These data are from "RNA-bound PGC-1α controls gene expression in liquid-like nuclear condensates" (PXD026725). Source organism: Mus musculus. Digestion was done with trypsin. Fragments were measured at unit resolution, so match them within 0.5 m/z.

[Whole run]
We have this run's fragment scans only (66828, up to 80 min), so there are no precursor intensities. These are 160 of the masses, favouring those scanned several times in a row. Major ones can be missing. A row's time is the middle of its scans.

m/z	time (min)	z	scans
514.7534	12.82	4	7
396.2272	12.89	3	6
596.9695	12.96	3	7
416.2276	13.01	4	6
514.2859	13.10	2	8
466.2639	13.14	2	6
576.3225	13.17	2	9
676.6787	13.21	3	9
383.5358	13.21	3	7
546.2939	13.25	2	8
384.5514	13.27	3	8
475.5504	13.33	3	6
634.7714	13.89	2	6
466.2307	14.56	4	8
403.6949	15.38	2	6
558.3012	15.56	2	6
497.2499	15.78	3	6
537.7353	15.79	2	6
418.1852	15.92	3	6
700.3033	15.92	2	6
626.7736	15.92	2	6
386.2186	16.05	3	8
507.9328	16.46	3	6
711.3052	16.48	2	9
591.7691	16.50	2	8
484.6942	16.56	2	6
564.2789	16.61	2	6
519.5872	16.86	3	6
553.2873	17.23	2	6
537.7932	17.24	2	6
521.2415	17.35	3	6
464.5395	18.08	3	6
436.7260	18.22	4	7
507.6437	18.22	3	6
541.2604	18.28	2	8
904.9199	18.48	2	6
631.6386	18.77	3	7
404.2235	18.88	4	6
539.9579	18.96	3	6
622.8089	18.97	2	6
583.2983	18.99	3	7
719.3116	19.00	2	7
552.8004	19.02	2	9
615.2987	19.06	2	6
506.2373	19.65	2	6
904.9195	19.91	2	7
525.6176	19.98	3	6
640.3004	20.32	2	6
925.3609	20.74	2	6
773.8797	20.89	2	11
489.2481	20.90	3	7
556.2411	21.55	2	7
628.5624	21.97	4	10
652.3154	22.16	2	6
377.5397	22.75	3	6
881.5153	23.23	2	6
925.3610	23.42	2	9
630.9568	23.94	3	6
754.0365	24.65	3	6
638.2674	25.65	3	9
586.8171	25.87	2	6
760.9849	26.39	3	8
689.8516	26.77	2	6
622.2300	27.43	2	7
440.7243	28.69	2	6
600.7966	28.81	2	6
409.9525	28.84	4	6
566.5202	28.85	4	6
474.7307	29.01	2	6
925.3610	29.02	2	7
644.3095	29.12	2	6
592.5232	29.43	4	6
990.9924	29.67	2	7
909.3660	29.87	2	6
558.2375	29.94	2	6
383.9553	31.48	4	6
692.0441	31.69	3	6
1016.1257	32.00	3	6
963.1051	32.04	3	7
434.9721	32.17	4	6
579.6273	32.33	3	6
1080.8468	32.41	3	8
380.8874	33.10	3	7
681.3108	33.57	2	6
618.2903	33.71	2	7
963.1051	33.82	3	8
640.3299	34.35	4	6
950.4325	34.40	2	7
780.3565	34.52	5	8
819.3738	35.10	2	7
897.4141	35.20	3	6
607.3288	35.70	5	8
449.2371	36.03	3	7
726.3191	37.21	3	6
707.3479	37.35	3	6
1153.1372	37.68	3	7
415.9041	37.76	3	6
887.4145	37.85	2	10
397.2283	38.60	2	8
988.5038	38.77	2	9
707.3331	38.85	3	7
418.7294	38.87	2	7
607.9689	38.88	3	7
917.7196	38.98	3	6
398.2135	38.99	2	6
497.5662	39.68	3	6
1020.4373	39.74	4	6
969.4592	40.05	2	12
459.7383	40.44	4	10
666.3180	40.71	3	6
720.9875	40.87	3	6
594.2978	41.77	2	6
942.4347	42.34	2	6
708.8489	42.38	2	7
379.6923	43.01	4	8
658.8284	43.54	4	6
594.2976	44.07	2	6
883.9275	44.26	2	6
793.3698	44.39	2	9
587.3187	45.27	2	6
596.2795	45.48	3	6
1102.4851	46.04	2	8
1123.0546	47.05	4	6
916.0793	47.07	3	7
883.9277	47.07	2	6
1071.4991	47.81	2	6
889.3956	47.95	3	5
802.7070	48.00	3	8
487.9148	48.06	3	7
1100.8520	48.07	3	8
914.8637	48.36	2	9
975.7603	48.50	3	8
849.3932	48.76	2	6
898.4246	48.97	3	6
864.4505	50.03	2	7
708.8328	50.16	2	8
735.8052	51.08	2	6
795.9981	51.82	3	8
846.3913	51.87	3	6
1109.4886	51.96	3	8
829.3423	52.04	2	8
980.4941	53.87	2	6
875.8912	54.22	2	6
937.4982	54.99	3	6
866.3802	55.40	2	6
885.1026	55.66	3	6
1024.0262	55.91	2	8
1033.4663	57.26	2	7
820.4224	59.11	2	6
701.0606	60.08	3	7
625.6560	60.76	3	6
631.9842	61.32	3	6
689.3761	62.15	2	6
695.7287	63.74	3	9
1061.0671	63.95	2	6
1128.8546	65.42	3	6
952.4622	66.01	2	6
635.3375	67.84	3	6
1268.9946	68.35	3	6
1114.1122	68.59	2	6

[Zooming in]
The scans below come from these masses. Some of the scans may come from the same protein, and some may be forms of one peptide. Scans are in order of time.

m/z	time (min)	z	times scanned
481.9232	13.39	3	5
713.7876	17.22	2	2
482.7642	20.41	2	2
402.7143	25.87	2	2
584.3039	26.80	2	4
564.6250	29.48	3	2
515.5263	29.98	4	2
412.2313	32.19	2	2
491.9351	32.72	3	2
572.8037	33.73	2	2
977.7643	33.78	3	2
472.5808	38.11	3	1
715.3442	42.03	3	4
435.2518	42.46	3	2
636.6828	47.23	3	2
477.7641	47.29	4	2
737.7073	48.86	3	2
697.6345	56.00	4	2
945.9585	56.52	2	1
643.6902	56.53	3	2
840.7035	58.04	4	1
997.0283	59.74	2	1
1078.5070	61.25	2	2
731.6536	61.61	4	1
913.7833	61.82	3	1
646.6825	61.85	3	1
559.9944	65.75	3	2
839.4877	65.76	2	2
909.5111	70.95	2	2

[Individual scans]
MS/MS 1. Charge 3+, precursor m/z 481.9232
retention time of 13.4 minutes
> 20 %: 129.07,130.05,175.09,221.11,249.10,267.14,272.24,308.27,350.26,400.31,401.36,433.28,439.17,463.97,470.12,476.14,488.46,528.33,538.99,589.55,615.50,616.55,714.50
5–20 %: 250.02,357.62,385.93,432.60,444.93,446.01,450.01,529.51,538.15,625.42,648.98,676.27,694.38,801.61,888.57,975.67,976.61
Candidates, best first:
- EHTTSSSVSKKPR (prob. 99%)
Peak labels:
mz,ion
175.09,y1
272.24,y2
400.31,y3
528.33,y4
615.50,y5
308.27,y5++
714.50,y6
801.61,y7
888.57,y8
444.93,y8++
975.67,y9
488.46,y9++
538.99,y10++
589.55,y11++
439.17,y12+++
267.14,b2
648.98,y12-H2O++
249.10,b2-H2O
350.26,b3-H2O
450.01,b9-H2O++
476.14,precursor-H2O+++
616.55,y5 13C
976.61,y9 13C

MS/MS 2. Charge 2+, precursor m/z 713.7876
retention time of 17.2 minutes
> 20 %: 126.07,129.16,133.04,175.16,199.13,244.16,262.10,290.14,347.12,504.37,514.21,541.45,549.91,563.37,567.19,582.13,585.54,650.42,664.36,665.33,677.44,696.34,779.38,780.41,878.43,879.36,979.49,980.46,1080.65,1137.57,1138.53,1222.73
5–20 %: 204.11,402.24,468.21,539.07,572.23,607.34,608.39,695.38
Candidates, best first:
- C(cam)EGTTVDC(cam)SNQR (prob. 99%)
Peak labels:
mz,ion
175.16,y1
504.37,y4
664.36,y5
779.38,y6
878.43,y7
979.49,y8
1080.65,y9
1137.57,y10
290.14,b2
347.12,b3
133.04,a1
262.10,a2
665.33,y5 13C
780.41,y6 13C
879.36,y7 13C
980.46,y8 13C
1138.53,y10 13C

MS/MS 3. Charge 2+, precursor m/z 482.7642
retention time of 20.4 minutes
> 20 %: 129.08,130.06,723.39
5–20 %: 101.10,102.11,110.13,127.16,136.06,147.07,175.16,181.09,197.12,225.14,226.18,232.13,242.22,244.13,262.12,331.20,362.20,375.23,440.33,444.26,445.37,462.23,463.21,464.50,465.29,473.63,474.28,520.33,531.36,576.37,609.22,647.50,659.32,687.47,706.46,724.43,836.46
Candidates, best first:
- KINFSNNK (prob. 99%)
Peak labels:
mz,ion
147.07,y1
375.23,y3
462.23,y4
609.22,y5
723.39,y6
362.20,y6++
836.46,y7
242.22,b2
129.08,y1-H2O
244.13,y2-NH3
444.26,y4-H2O
225.14,b2-NH3
101.10,a1
473.63,precursor-H2O++
724.43,y6 13C

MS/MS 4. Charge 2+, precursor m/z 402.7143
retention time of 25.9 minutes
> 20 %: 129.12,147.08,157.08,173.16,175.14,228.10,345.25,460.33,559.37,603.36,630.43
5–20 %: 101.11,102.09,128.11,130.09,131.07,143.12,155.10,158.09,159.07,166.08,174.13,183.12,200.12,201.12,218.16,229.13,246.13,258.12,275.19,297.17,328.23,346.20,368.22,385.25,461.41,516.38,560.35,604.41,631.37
Candidates, best first:
- SSAVDGLR (prob. 99%)
Peak labels:
mz,ion
460.33,y4
559.37,y5
630.43,y6
246.13,b3
157.08,b2-H2O
228.10,b3-H2O
147.08,a2
218.16,a3
175.14,y1 or b2
345.25,y3 or b4
461.41,y4 13C
560.35,y5 13C
631.37,y6 13C

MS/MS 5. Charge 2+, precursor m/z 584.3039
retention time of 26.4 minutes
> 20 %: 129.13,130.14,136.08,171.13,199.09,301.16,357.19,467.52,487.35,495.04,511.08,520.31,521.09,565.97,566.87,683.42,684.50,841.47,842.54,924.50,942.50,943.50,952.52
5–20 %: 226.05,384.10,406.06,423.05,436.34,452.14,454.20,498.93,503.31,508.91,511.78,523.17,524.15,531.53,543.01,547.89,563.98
Candidates, best first:
- GAPTGTPVADGPK (prob. 99%)
Peak labels:
mz,ion
301.16,y3
487.35,y5
683.42,y7
841.47,y9
942.50,y10
520.31,y11++
129.13,b2
924.50,b11
684.50,y7 13C
842.54,y9 13C
943.50,y10 13C

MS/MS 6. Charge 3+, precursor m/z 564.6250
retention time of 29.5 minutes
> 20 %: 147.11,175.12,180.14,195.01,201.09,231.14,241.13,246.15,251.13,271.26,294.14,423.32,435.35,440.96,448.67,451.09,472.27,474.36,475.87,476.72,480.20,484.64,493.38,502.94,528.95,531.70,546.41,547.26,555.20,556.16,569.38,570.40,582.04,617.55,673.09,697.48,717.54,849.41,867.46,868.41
Candidates, best first:
- EEAEATNHLKPPEVK (prob. 99%)
Peak labels:
mz,ion
147.11,y1
246.15,y2
472.27,y4
569.38,y5
697.48,y6
474.36,y8++
531.70,y9++
582.04,y10++
617.55,y11++
717.54,y13++
241.13,b2-H2O
231.14,a2
570.40,y5 13C

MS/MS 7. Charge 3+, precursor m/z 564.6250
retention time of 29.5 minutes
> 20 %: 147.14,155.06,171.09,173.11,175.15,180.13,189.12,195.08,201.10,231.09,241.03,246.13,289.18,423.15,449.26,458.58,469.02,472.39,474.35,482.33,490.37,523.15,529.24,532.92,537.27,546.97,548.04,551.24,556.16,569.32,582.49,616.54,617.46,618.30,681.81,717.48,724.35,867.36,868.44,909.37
The same precursor as scan 6 and at about the same time. Recurring here: scan 6's y1, y2, y4, y5, y8++, y11++ and y13++.
Candidates, best first:
- EEAEATNHLKPPEVK (prob. 99%)
Peak labels:
mz,ion
147.14,y1
246.13,y2
472.39,y4
569.32,y5
474.35,y8++
617.46,y11++
681.81,y12++
717.48,y13++
449.26,y12-H2O+++
231.09,a2

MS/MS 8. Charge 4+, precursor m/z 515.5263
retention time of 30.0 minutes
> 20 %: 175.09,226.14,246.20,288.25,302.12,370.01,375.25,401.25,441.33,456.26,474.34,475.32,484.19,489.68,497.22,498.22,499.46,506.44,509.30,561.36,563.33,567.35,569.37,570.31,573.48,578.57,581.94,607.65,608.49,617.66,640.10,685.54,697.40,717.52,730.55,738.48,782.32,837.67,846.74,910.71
Compared with scan 6, this peptide measures about 367.22 Da heavier. Recurring here: that scan's y2, y5, y8++, y10++, y11++ and y13++.
Candidates, best first:
- AAPKEEAEATNHLKPPEVK (prob. 99%)
Peak labels:
mz,ion
246.20,y2
375.25,y3
569.37,y5
474.34,y8++
581.94,y10++
617.66,y11++
717.52,y13++
782.32,y14++
846.74,y15++
910.71,y16++
607.65,y16+++
497.22,b5
697.40,y6 or b7
570.31,y5 13C

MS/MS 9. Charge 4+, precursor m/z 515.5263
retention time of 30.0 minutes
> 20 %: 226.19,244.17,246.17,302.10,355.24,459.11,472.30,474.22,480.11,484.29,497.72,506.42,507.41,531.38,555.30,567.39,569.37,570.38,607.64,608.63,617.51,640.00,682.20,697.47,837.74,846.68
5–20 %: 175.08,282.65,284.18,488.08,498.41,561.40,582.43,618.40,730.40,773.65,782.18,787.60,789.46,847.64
The same precursor as scan 8 and at about the same time. Shared peaks include that scan's y2, y5, y11++, y14++, y15++ and y16+++.
Candidates, best first:
- AAPKEEAEATNHLKPPEVK (prob. 99%)
Peak labels:
mz,ion
246.17,y2
472.30,y4
569.37,y5
697.47,y6
531.38,y9++
617.51,y11++
782.18,y14++
846.68,y15++
607.64,y16+++
640.00,y17+++
497.72,b14+++
682.20,y12++ or b13++
570.38,y5 13C

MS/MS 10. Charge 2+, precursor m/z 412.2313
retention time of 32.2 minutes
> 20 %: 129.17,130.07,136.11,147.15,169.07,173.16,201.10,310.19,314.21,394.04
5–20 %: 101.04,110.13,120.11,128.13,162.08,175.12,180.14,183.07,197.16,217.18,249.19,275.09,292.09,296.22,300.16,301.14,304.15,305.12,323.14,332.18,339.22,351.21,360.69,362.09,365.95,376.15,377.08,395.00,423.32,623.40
Candidates, best first:
- SILAEYK (prob. 70%)
Peak labels:
mz,ion
147.15,y1
310.19,y2
623.40,y5
201.10,b2
314.21,b3
339.22,b6++
129.17,y1-H2O
183.07,b2-H2O
296.22,b3-H2O
173.16,a2
136.11,Imm-Y

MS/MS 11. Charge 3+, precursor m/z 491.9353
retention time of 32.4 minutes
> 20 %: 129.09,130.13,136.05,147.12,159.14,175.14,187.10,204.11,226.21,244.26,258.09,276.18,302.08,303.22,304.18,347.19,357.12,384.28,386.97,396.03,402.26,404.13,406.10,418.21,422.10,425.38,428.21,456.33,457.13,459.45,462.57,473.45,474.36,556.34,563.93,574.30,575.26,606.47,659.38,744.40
Candidates, best first:
- KAASTDLGAGEAVVGK (prob. 99%)
Peak labels:
mz,ion
147.12,y1
204.11,y2
303.22,y3
402.26,y4
473.45,y5
659.38,y7
136.05,b3++
574.30,b6
744.40,b8
129.09,y1-H2O
384.28,y4-H2O
456.33,y5-NH3
556.34,b6-H2O
575.26,b6 13C

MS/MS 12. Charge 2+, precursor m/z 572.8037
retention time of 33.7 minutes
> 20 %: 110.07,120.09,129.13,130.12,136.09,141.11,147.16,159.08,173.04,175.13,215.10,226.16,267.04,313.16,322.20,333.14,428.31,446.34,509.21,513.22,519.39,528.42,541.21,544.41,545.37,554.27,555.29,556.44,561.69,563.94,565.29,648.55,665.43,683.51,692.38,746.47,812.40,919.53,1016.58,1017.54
Candidates, best first:
- KPSSSPDLWK (prob. 99%)
Peak labels:
mz,ion
147.16,y1
333.14,y2
446.34,y3
919.53,y8
1016.58,y9
226.16,b2
313.16,b3
812.40,b8
129.13,y1-H2O
428.31,y3-H2O
544.41,y4-NH3
563.94,precursor-H2O++
159.08,Imm-W
1017.54,y9 13C

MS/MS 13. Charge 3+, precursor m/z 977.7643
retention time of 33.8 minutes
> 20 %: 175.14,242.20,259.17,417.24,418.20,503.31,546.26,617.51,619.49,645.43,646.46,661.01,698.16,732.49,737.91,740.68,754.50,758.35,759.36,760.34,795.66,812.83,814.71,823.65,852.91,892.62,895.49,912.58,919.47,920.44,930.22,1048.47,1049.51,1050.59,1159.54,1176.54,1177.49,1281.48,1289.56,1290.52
Candidates, best first:
- SSEQATVADHNSNDSVLQEC(cam)NVENQR (prob. 99%)
Peak labels:
mz,ion
417.24,y3
546.26,y4
645.43,y5
759.36,y6
919.47,y7
1048.47,y8
1176.54,y9
1289.56,y10
795.66,y13++
852.91,y14++
503.31,b5
175.14,y1 or b2
920.44,y7 13C
1049.51,y8 13C
1177.49,y9 13C
1290.52,y10 13C

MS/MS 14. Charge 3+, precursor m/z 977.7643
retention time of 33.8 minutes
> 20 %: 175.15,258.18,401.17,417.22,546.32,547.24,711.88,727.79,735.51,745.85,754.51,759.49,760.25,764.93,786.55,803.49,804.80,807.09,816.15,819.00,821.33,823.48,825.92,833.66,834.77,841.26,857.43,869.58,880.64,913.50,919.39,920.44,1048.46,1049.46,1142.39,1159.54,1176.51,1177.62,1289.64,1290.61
The same precursor as scan 13 and at about the same time. Shared peaks include scan 13's y3, y4, y6, y7, y8, y9 and y10.
Candidates, best first:
- SSEQATVADHNSNDSVLQEC(cam)NVENQR (prob. 90%)
Peak labels:
mz,ion
175.15,y1
417.22,y3
546.32,y4
759.49,y6
919.39,y7
1048.46,y8
1176.51,y9
1289.64,y10
869.58,b17-H2O++
920.44,y7 13C
1049.46,y8 13C
1177.62,y9 13C
1290.61,y10 13C

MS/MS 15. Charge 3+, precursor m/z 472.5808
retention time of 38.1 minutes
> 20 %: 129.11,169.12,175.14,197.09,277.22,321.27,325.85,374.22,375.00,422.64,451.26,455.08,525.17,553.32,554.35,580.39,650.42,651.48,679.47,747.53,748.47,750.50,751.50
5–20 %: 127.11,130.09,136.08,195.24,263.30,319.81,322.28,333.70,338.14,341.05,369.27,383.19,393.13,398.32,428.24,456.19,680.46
Candidates, best first:
- GDKDHIAVELYR (prob. 98%)
Peak labels:
mz,ion
175.14,y1
338.14,y2
451.26,y3
580.39,y4
679.47,y5
750.50,y6
553.32,b5
277.22,b5++
333.70,b6++
369.27,b7++
321.27,y2-NH3
398.32,b4-H2O
136.08,Imm-Y
554.35,b5 13C
680.46,y5 13C

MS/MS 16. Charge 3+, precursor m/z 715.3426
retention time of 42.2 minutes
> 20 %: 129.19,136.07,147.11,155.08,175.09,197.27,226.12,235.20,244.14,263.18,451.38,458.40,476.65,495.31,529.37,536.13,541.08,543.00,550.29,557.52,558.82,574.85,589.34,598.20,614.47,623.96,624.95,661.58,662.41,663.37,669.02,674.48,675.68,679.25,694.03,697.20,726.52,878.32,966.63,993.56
Candidates, best first:
- GPAGPPGPPGASGSPGLQGM(ox)PGER (prob. 30%)
- C(cam)NQC(cam)GKAFTQSSHLQIHK (prob. 5%)
Different peptides fit this precursor.
Peak labels (best match):
mz,ion
175.09,y1
662.41,y6
155.08,b2
226.12,b3
669.02,b17-H2O++

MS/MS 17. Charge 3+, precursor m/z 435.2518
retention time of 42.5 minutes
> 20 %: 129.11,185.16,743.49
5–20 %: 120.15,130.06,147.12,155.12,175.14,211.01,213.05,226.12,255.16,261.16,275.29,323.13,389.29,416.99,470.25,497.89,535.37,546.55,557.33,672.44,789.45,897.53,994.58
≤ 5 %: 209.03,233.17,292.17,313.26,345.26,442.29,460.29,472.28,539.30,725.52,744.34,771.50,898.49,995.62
Candidates, best first:
- VIPPGAFSPYKK (prob. 99%)
Peak labels:
mz,ion
147.12,y1
275.29,y2
897.53,y8
994.58,y9
497.89,y9++
546.55,y10++
213.05,b2
129.11,y1-H2O
292.17,b3-H2O
389.29,b4-H2O
185.16,a2
535.37,y4 or b6
120.15,Imm-F
898.49,y8 13C
995.62,y9 13C

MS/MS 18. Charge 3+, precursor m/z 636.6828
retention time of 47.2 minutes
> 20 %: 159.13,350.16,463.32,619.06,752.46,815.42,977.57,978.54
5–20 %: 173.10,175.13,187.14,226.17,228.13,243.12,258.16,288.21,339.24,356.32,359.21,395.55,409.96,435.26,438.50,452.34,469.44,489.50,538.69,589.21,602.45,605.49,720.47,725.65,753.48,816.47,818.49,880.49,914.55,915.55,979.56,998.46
Candidates, best first:
- LNKIPDHIPQYTAELR (prob. 99%)
Peak labels:
mz,ion
175.13,y1
288.21,y2
589.21,y5
752.46,y6
880.49,y7
977.57,y8
489.50,y8++
720.47,y12++
228.13,b2
356.32,b3
469.44,b4
818.49,b7
605.49,y10-H2O++
339.24,b3-NH3
452.34,b4-NH3
914.55,b8-NH3
409.96,b7++ or y10+++
753.48,y6 13C
915.55,b8-NH3 13C
978.54,y8 13C

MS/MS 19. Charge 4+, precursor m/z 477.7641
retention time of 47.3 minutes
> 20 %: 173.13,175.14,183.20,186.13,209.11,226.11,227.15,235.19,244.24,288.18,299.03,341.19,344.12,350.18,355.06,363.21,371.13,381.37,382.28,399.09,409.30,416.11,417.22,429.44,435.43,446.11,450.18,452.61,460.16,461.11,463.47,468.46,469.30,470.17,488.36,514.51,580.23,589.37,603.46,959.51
Same neutral mass as scan 18, at another charge and at about the same time. The peaks in common include scan 18's b4, y1, y2 and y5.
Candidates, best first:
- LNKIPDHIPQYTAELR (prob. 99%)
Peak labels:
mz,ion
175.14,y1
288.18,y2
417.22,y3
488.36,y4
589.37,y5
469.30,b4
235.19,b4++
341.19,b6++
468.46,b12-H2O+++

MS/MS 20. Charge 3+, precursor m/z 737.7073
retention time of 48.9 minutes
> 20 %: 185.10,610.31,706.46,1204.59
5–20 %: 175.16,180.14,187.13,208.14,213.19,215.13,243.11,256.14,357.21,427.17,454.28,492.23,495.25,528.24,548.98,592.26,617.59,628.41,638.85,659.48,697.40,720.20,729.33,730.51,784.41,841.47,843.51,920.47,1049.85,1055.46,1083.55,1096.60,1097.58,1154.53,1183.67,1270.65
Candidates, best first:
- VLSASEVAALSSPASC(cam)APHTAGK (prob. 90%)
Peak labels:
mz,ion
610.31,y6
841.47,y8
1096.60,y11
548.98,y11++
1183.67,y12
1270.65,y13
213.19,b2
187.13,y2-NH3
495.25,y5-H2O
185.10,a2
1097.58,y11 13C

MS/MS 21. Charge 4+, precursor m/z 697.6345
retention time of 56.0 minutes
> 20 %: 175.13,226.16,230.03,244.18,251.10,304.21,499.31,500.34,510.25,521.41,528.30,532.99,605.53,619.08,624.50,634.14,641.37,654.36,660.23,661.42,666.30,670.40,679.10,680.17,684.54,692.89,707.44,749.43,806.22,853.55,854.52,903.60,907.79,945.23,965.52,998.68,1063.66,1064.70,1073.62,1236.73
Candidates, best first:
- VNKDNLTDLYVQHAIPLPQRDLPK (prob. 90%)
Peak labels:
mz,ion
244.18,y2
853.55,y7
1063.66,y9
692.89,y12++
226.16,y2-H2O
666.30,b6-H2O
806.22,b14++ or y14++
854.52,y7 13C
1064.70,y9 13C

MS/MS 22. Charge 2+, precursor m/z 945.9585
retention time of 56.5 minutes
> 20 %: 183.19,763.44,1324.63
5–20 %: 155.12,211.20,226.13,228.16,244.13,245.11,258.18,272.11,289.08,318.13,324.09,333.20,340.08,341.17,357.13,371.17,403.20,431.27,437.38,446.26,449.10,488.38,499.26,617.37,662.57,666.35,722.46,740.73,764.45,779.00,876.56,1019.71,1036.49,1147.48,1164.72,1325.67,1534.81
Candidates, best first:
- INEPIC(cam)QC(cam)LPGYLGEK (prob. 99%)
Peak labels:
mz,ion
333.20,y3
446.26,y4
666.35,y6
763.44,y7
876.56,y8
1036.49,y9
1164.72,y10
1324.63,y11
1534.81,y13
228.16,b2
357.13,b3
258.18,y2-H2O
1147.48,y10-NH3
211.20,b2-NH3
340.08,b3-NH3
437.38,b4-NH3
764.45,y7 13C
1325.67,y11 13C

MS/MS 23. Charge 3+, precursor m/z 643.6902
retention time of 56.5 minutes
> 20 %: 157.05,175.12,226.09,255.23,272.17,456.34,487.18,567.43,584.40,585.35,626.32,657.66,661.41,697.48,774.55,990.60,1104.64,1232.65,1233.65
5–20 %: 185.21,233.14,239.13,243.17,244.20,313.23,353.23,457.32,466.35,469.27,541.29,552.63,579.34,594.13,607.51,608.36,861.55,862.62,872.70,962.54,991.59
Candidates, best first:
- LYRLDLSENQIQAIPR (prob. 99%)
Peak labels:
mz,ion
175.12,y1
272.17,y2
456.34,y4
584.40,y5
697.48,y6
661.41,b5
774.55,b6
861.55,b7
990.60,b8
1104.64,b9
1232.65,b10
255.23,y2-NH3
567.43,y5-NH3
457.32,y4 13C
585.35,y5 13C
991.59,b8 13C
1233.65,b10 13C

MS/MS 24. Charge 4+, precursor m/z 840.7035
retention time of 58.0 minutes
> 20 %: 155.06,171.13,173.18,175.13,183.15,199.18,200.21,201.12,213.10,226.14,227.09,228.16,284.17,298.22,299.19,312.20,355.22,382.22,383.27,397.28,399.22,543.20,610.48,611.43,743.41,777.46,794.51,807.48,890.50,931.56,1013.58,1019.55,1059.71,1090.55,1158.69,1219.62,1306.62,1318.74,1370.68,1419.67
Candidates, best first:
- NIAVENEVRVNKDNLTDLYVQHAIPLPQR selected as M+1 (prob. 90%)
Peak labels:
mz,ion
175.13,y1
610.48,y5
794.51,y7
931.56,y8
1059.71,y9
1158.69,y10
228.16,b2
1019.55,b18++
1318.74,b23++
382.22,y3-H2O
777.46,y7-NH3
200.21,a2
611.43,y5 13C

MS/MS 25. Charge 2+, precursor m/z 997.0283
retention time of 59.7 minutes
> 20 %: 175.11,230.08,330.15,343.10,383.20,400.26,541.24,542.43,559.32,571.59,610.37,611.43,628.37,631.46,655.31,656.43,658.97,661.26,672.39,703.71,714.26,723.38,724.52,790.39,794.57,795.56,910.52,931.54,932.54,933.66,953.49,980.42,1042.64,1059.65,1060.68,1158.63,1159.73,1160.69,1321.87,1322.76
Candidates, best first:
- DNLTDLYVQHAIPLPQR (prob. 99%)
Peak labels:
mz,ion
175.11,y1
400.26,y3
610.37,y5
723.38,y6
794.57,y7
931.54,y8
1059.65,y9
1158.63,y10
1321.87,y11
661.26,y11++
230.08,b2
343.10,b3
559.32,b5
672.39,b6
1042.64,y9-NH3
541.24,b5-H2O
542.43,b5-NH3
655.31,b6-NH3
795.56,y7 13C

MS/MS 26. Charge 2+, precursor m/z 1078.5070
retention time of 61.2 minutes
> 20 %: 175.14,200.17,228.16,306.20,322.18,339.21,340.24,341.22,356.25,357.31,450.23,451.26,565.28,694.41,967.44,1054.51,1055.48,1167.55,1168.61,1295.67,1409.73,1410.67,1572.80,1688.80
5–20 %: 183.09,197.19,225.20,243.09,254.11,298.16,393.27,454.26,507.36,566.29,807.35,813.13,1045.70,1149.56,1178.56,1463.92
Candidates, best first:
- NLQLDYNQISC(cam)IEDGAFR (prob. 99%)
Peak labels:
mz,ion
175.14,y1
322.18,y2
393.27,y3
450.23,y4
565.28,y5
694.41,y6
807.35,y7
967.44,y8
1054.51,y9
1167.55,y10
1295.67,y11
1409.73,y12
1572.80,y13
228.16,b2
356.25,b3
1149.56,y10-H2O
339.21,b3-NH3
1688.80,b14-H2O
200.17,a2
451.26,y4 13C
1055.48,y9 13C
1168.61,y10 13C

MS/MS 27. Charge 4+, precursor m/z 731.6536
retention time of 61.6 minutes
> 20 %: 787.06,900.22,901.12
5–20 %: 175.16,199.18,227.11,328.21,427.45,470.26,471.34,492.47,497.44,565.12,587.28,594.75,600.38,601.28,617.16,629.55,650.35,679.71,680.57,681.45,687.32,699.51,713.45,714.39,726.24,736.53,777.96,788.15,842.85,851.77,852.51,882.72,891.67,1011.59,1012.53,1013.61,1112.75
Candidates, best first:
- GKGLTEIPTNLPETITEIRLEQNSIR selected as M+1 (prob. 90%)
Peak labels:
mz,ion
175.16,y1
565.12,y9++
629.55,y10++
679.71,y11++
787.06,y13++
851.77,y14++
900.22,y15++
1013.61,y17++
1112.75,y19++
699.51,b7
1011.59,b10
777.96,y13-H2O++
842.85,y14-H2O++ or y14-NH3++
1012.53,b10 13C

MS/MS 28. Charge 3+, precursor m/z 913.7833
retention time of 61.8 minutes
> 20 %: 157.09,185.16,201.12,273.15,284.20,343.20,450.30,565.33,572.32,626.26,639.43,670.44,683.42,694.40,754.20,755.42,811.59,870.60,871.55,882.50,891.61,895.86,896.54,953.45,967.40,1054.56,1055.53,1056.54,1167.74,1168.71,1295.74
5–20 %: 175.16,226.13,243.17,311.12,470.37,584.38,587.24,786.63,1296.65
Against scan 26, the neutral mass is about 583.33 Da heavier. Recurring here: scan 26's y1, y4, y5, y6, y9 and y11. Shifted by that mass: scan 26's b2 to 811.59 (b8 here).
Candidates, best first:
- GAVDIKNLQLDYNQISC(cam)IEDGAFR (prob. 99%)
Peak labels:
mz,ion
175.16,y1
450.30,y4
565.33,y5
694.40,y6
1054.56,y9
1295.74,y11
343.20,b4
811.59,b8
470.37,b9++
1167.74,b11
670.44,a7
967.40,y8 or b17++
1055.53,y9 13C
1168.71,b11 13C
1296.65,y11 13C

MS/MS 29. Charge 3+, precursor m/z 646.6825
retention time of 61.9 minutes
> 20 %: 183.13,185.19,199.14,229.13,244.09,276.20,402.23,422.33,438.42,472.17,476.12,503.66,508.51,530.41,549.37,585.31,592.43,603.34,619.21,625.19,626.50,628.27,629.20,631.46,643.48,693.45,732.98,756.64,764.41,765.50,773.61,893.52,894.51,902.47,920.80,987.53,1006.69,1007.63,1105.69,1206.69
Candidates, best first:
- LNNNEFTVLEATGIFKK (prob. 99%)
Peak labels:
mz,ion
422.33,y3
592.43,y5
693.45,y6
764.41,y7
893.52,y8
1006.69,y9
503.66,y9++
1105.69,y10
1206.69,y11
585.31,b5
894.51,y8 13C
1007.63,y9 13C

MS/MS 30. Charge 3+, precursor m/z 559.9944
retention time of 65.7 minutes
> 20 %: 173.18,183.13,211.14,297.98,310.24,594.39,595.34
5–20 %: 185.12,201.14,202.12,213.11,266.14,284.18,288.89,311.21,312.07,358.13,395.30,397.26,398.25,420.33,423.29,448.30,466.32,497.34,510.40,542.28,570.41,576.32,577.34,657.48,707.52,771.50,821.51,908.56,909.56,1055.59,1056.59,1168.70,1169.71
Candidates, best first:
- ISPLVLFSNLPVNHK (prob. 99%)
Peak labels:
mz,ion
284.18,y2
398.25,y3
497.34,y4
594.39,y5
707.52,y6
821.51,y7
908.56,y8
1055.59,y9
1168.70,y10
423.29,y11+++
201.14,b2
510.40,b5
266.14,y2-H2O
577.34,y5-NH3
183.13,b2-H2O
420.33,b8-H2O++
173.18,a2
595.34,y5 13C
909.56,y8 13C
1056.59,y9 13C
1169.71,y10 13C

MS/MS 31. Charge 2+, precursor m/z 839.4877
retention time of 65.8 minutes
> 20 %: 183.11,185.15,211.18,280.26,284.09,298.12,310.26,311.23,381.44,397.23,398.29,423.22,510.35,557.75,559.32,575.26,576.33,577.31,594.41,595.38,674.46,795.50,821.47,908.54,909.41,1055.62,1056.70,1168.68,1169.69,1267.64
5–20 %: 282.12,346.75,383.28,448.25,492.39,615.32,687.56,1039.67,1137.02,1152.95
Same neutral mass as scan 30, at another charge and at about the same time. The peaks in common include that scan's b5, y2, y3, y5, y7, y8, y9 and y10.
Candidates, best first:
- ISPLVLFSNLPVNHK (prob. 99%)
Peak labels:
mz,ion
284.09,y2
398.29,y3
594.41,y5
821.47,y7
908.54,y8
1055.62,y9
1168.68,y10
1267.64,y11
298.12,b3
510.35,b5
577.31,y5-NH3
183.11,b2-H2O
280.26,b3-H2O
492.39,b5-H2O
383.28,a4
595.38,y5 13C
909.41,y8 13C
1056.70,y9 13C
1169.69,y10 13C

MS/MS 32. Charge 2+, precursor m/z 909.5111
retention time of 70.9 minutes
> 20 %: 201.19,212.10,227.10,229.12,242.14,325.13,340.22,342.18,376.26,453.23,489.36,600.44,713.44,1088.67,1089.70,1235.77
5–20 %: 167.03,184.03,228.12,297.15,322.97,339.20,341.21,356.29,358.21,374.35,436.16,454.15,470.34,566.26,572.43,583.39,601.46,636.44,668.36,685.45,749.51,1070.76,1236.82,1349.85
Candidates, best first:
- NNLQLFPELLFLGTAK (prob. 99%)
Peak labels:
mz,ion
376.26,y4
489.36,y5
636.44,y6
749.51,y7
1088.67,y10
1235.77,y11
229.12,b2
342.18,b3
470.34,b4
583.39,b5
358.21,y4-H2O
1070.76,y10-H2O
212.10,b2-NH3
325.13,b3-NH3
453.23,b4-NH3
566.26,b5-NH3
713.44,b6-NH3
201.19,a2 or y2-NH3
454.15,b4-NH3 13C
1089.70,y10 13C
1236.82,y11 13C

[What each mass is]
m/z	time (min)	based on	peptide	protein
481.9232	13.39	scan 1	EHTTSSSVSKKPR	Cwc15
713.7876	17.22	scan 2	C(cam)EGTTVDC(cam)SNQR	Slit2
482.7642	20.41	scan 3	KINFSNNK	Slit2
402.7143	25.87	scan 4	SSAVDGLR	Ashwin (Q922M7)
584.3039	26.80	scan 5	GAPTGTPVADGPK	Foxc2
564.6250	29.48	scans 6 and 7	EEAEATNHLKPPEVK	Ashwin (Q922M7)
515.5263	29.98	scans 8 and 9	AAPKEEAEATNHLKPPEVK	Ashwin (Q922M7)
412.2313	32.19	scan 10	SILAEYK (uncertain)	Drg1, if the peptide is right
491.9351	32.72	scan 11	KAASTDLGAGEAVVGK	R3hdm1
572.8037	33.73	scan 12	KPSSSPDLWK	Champ1
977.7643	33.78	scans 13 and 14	SSEQATVADHNSNDSVLQEC(cam)NVENQR	Jmjd1c
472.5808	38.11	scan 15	GDKDHIAVELYR	Slit2
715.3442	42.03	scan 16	GPAGPPGPPGASGSPGLQGM(ox)PGER (only a guess)	Col3a1, if the peptide is right
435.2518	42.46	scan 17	VIPPGAFSPYKK	Slit2
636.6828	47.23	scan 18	LNKIPDHIPQYTAELR	Slit2
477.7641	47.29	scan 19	LNKIPDHIPQYTAELR	Slit2
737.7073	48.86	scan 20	VLSASEVAALSSPASC(cam)APHTAGK	Chd8
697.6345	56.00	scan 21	VNKDNLTDLYVQHAIPLPQRDLPK	Ashwin (Q922M7)
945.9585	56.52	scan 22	INEPIC(cam)QC(cam)LPGYLGEK	Slit2
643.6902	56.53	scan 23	LYRLDLSENQIQAIPR	Slit2
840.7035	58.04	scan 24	NIAVENEVRVNKDNLTDLYVQHAIPLPQR selected as M+1	Ashwin (Q922M7)
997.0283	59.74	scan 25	DNLTDLYVQHAIPLPQR	Ashwin (Q922M7)
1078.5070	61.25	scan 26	NLQLDYNQISC(cam)IEDGAFR	Slit2
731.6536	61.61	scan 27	GKGLTEIPTNLPETITEIRLEQNSIR selected as M+1	Slit2
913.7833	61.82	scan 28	GAVDIKNLQLDYNQISC(cam)IEDGAFR	Slit2
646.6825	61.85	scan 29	LNNNEFTVLEATGIFKK	Slit2
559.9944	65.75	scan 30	ISPLVLFSNLPVNHK	Ashwin (Q922M7)
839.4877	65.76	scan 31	ISPLVLFSNLPVNHK	Ashwin (Q922M7)
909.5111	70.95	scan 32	NNLQLFPELLFLGTAK	Slit2

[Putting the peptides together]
- Scans 2, 3, 15, 17, 18, 19, 22, 23, 26, 27, 28, 29 and 32: 12 peptides of Slit homolog 2 protein (Slit2, Q9R1B9). These scans cover residues 113-144, 149-172, 288-325, 504-548, 554-561, 1132-1147 and 1193-1204 of its 1521 residues.
- Scans 4, 6, 7, 8, 9, 21, 24, 25, 30 and 31: 7 peptides of Ashwin (Q922M7). These scans cover residues 35-67, 90-97, 149-163 and 205-223 of its 232 residues.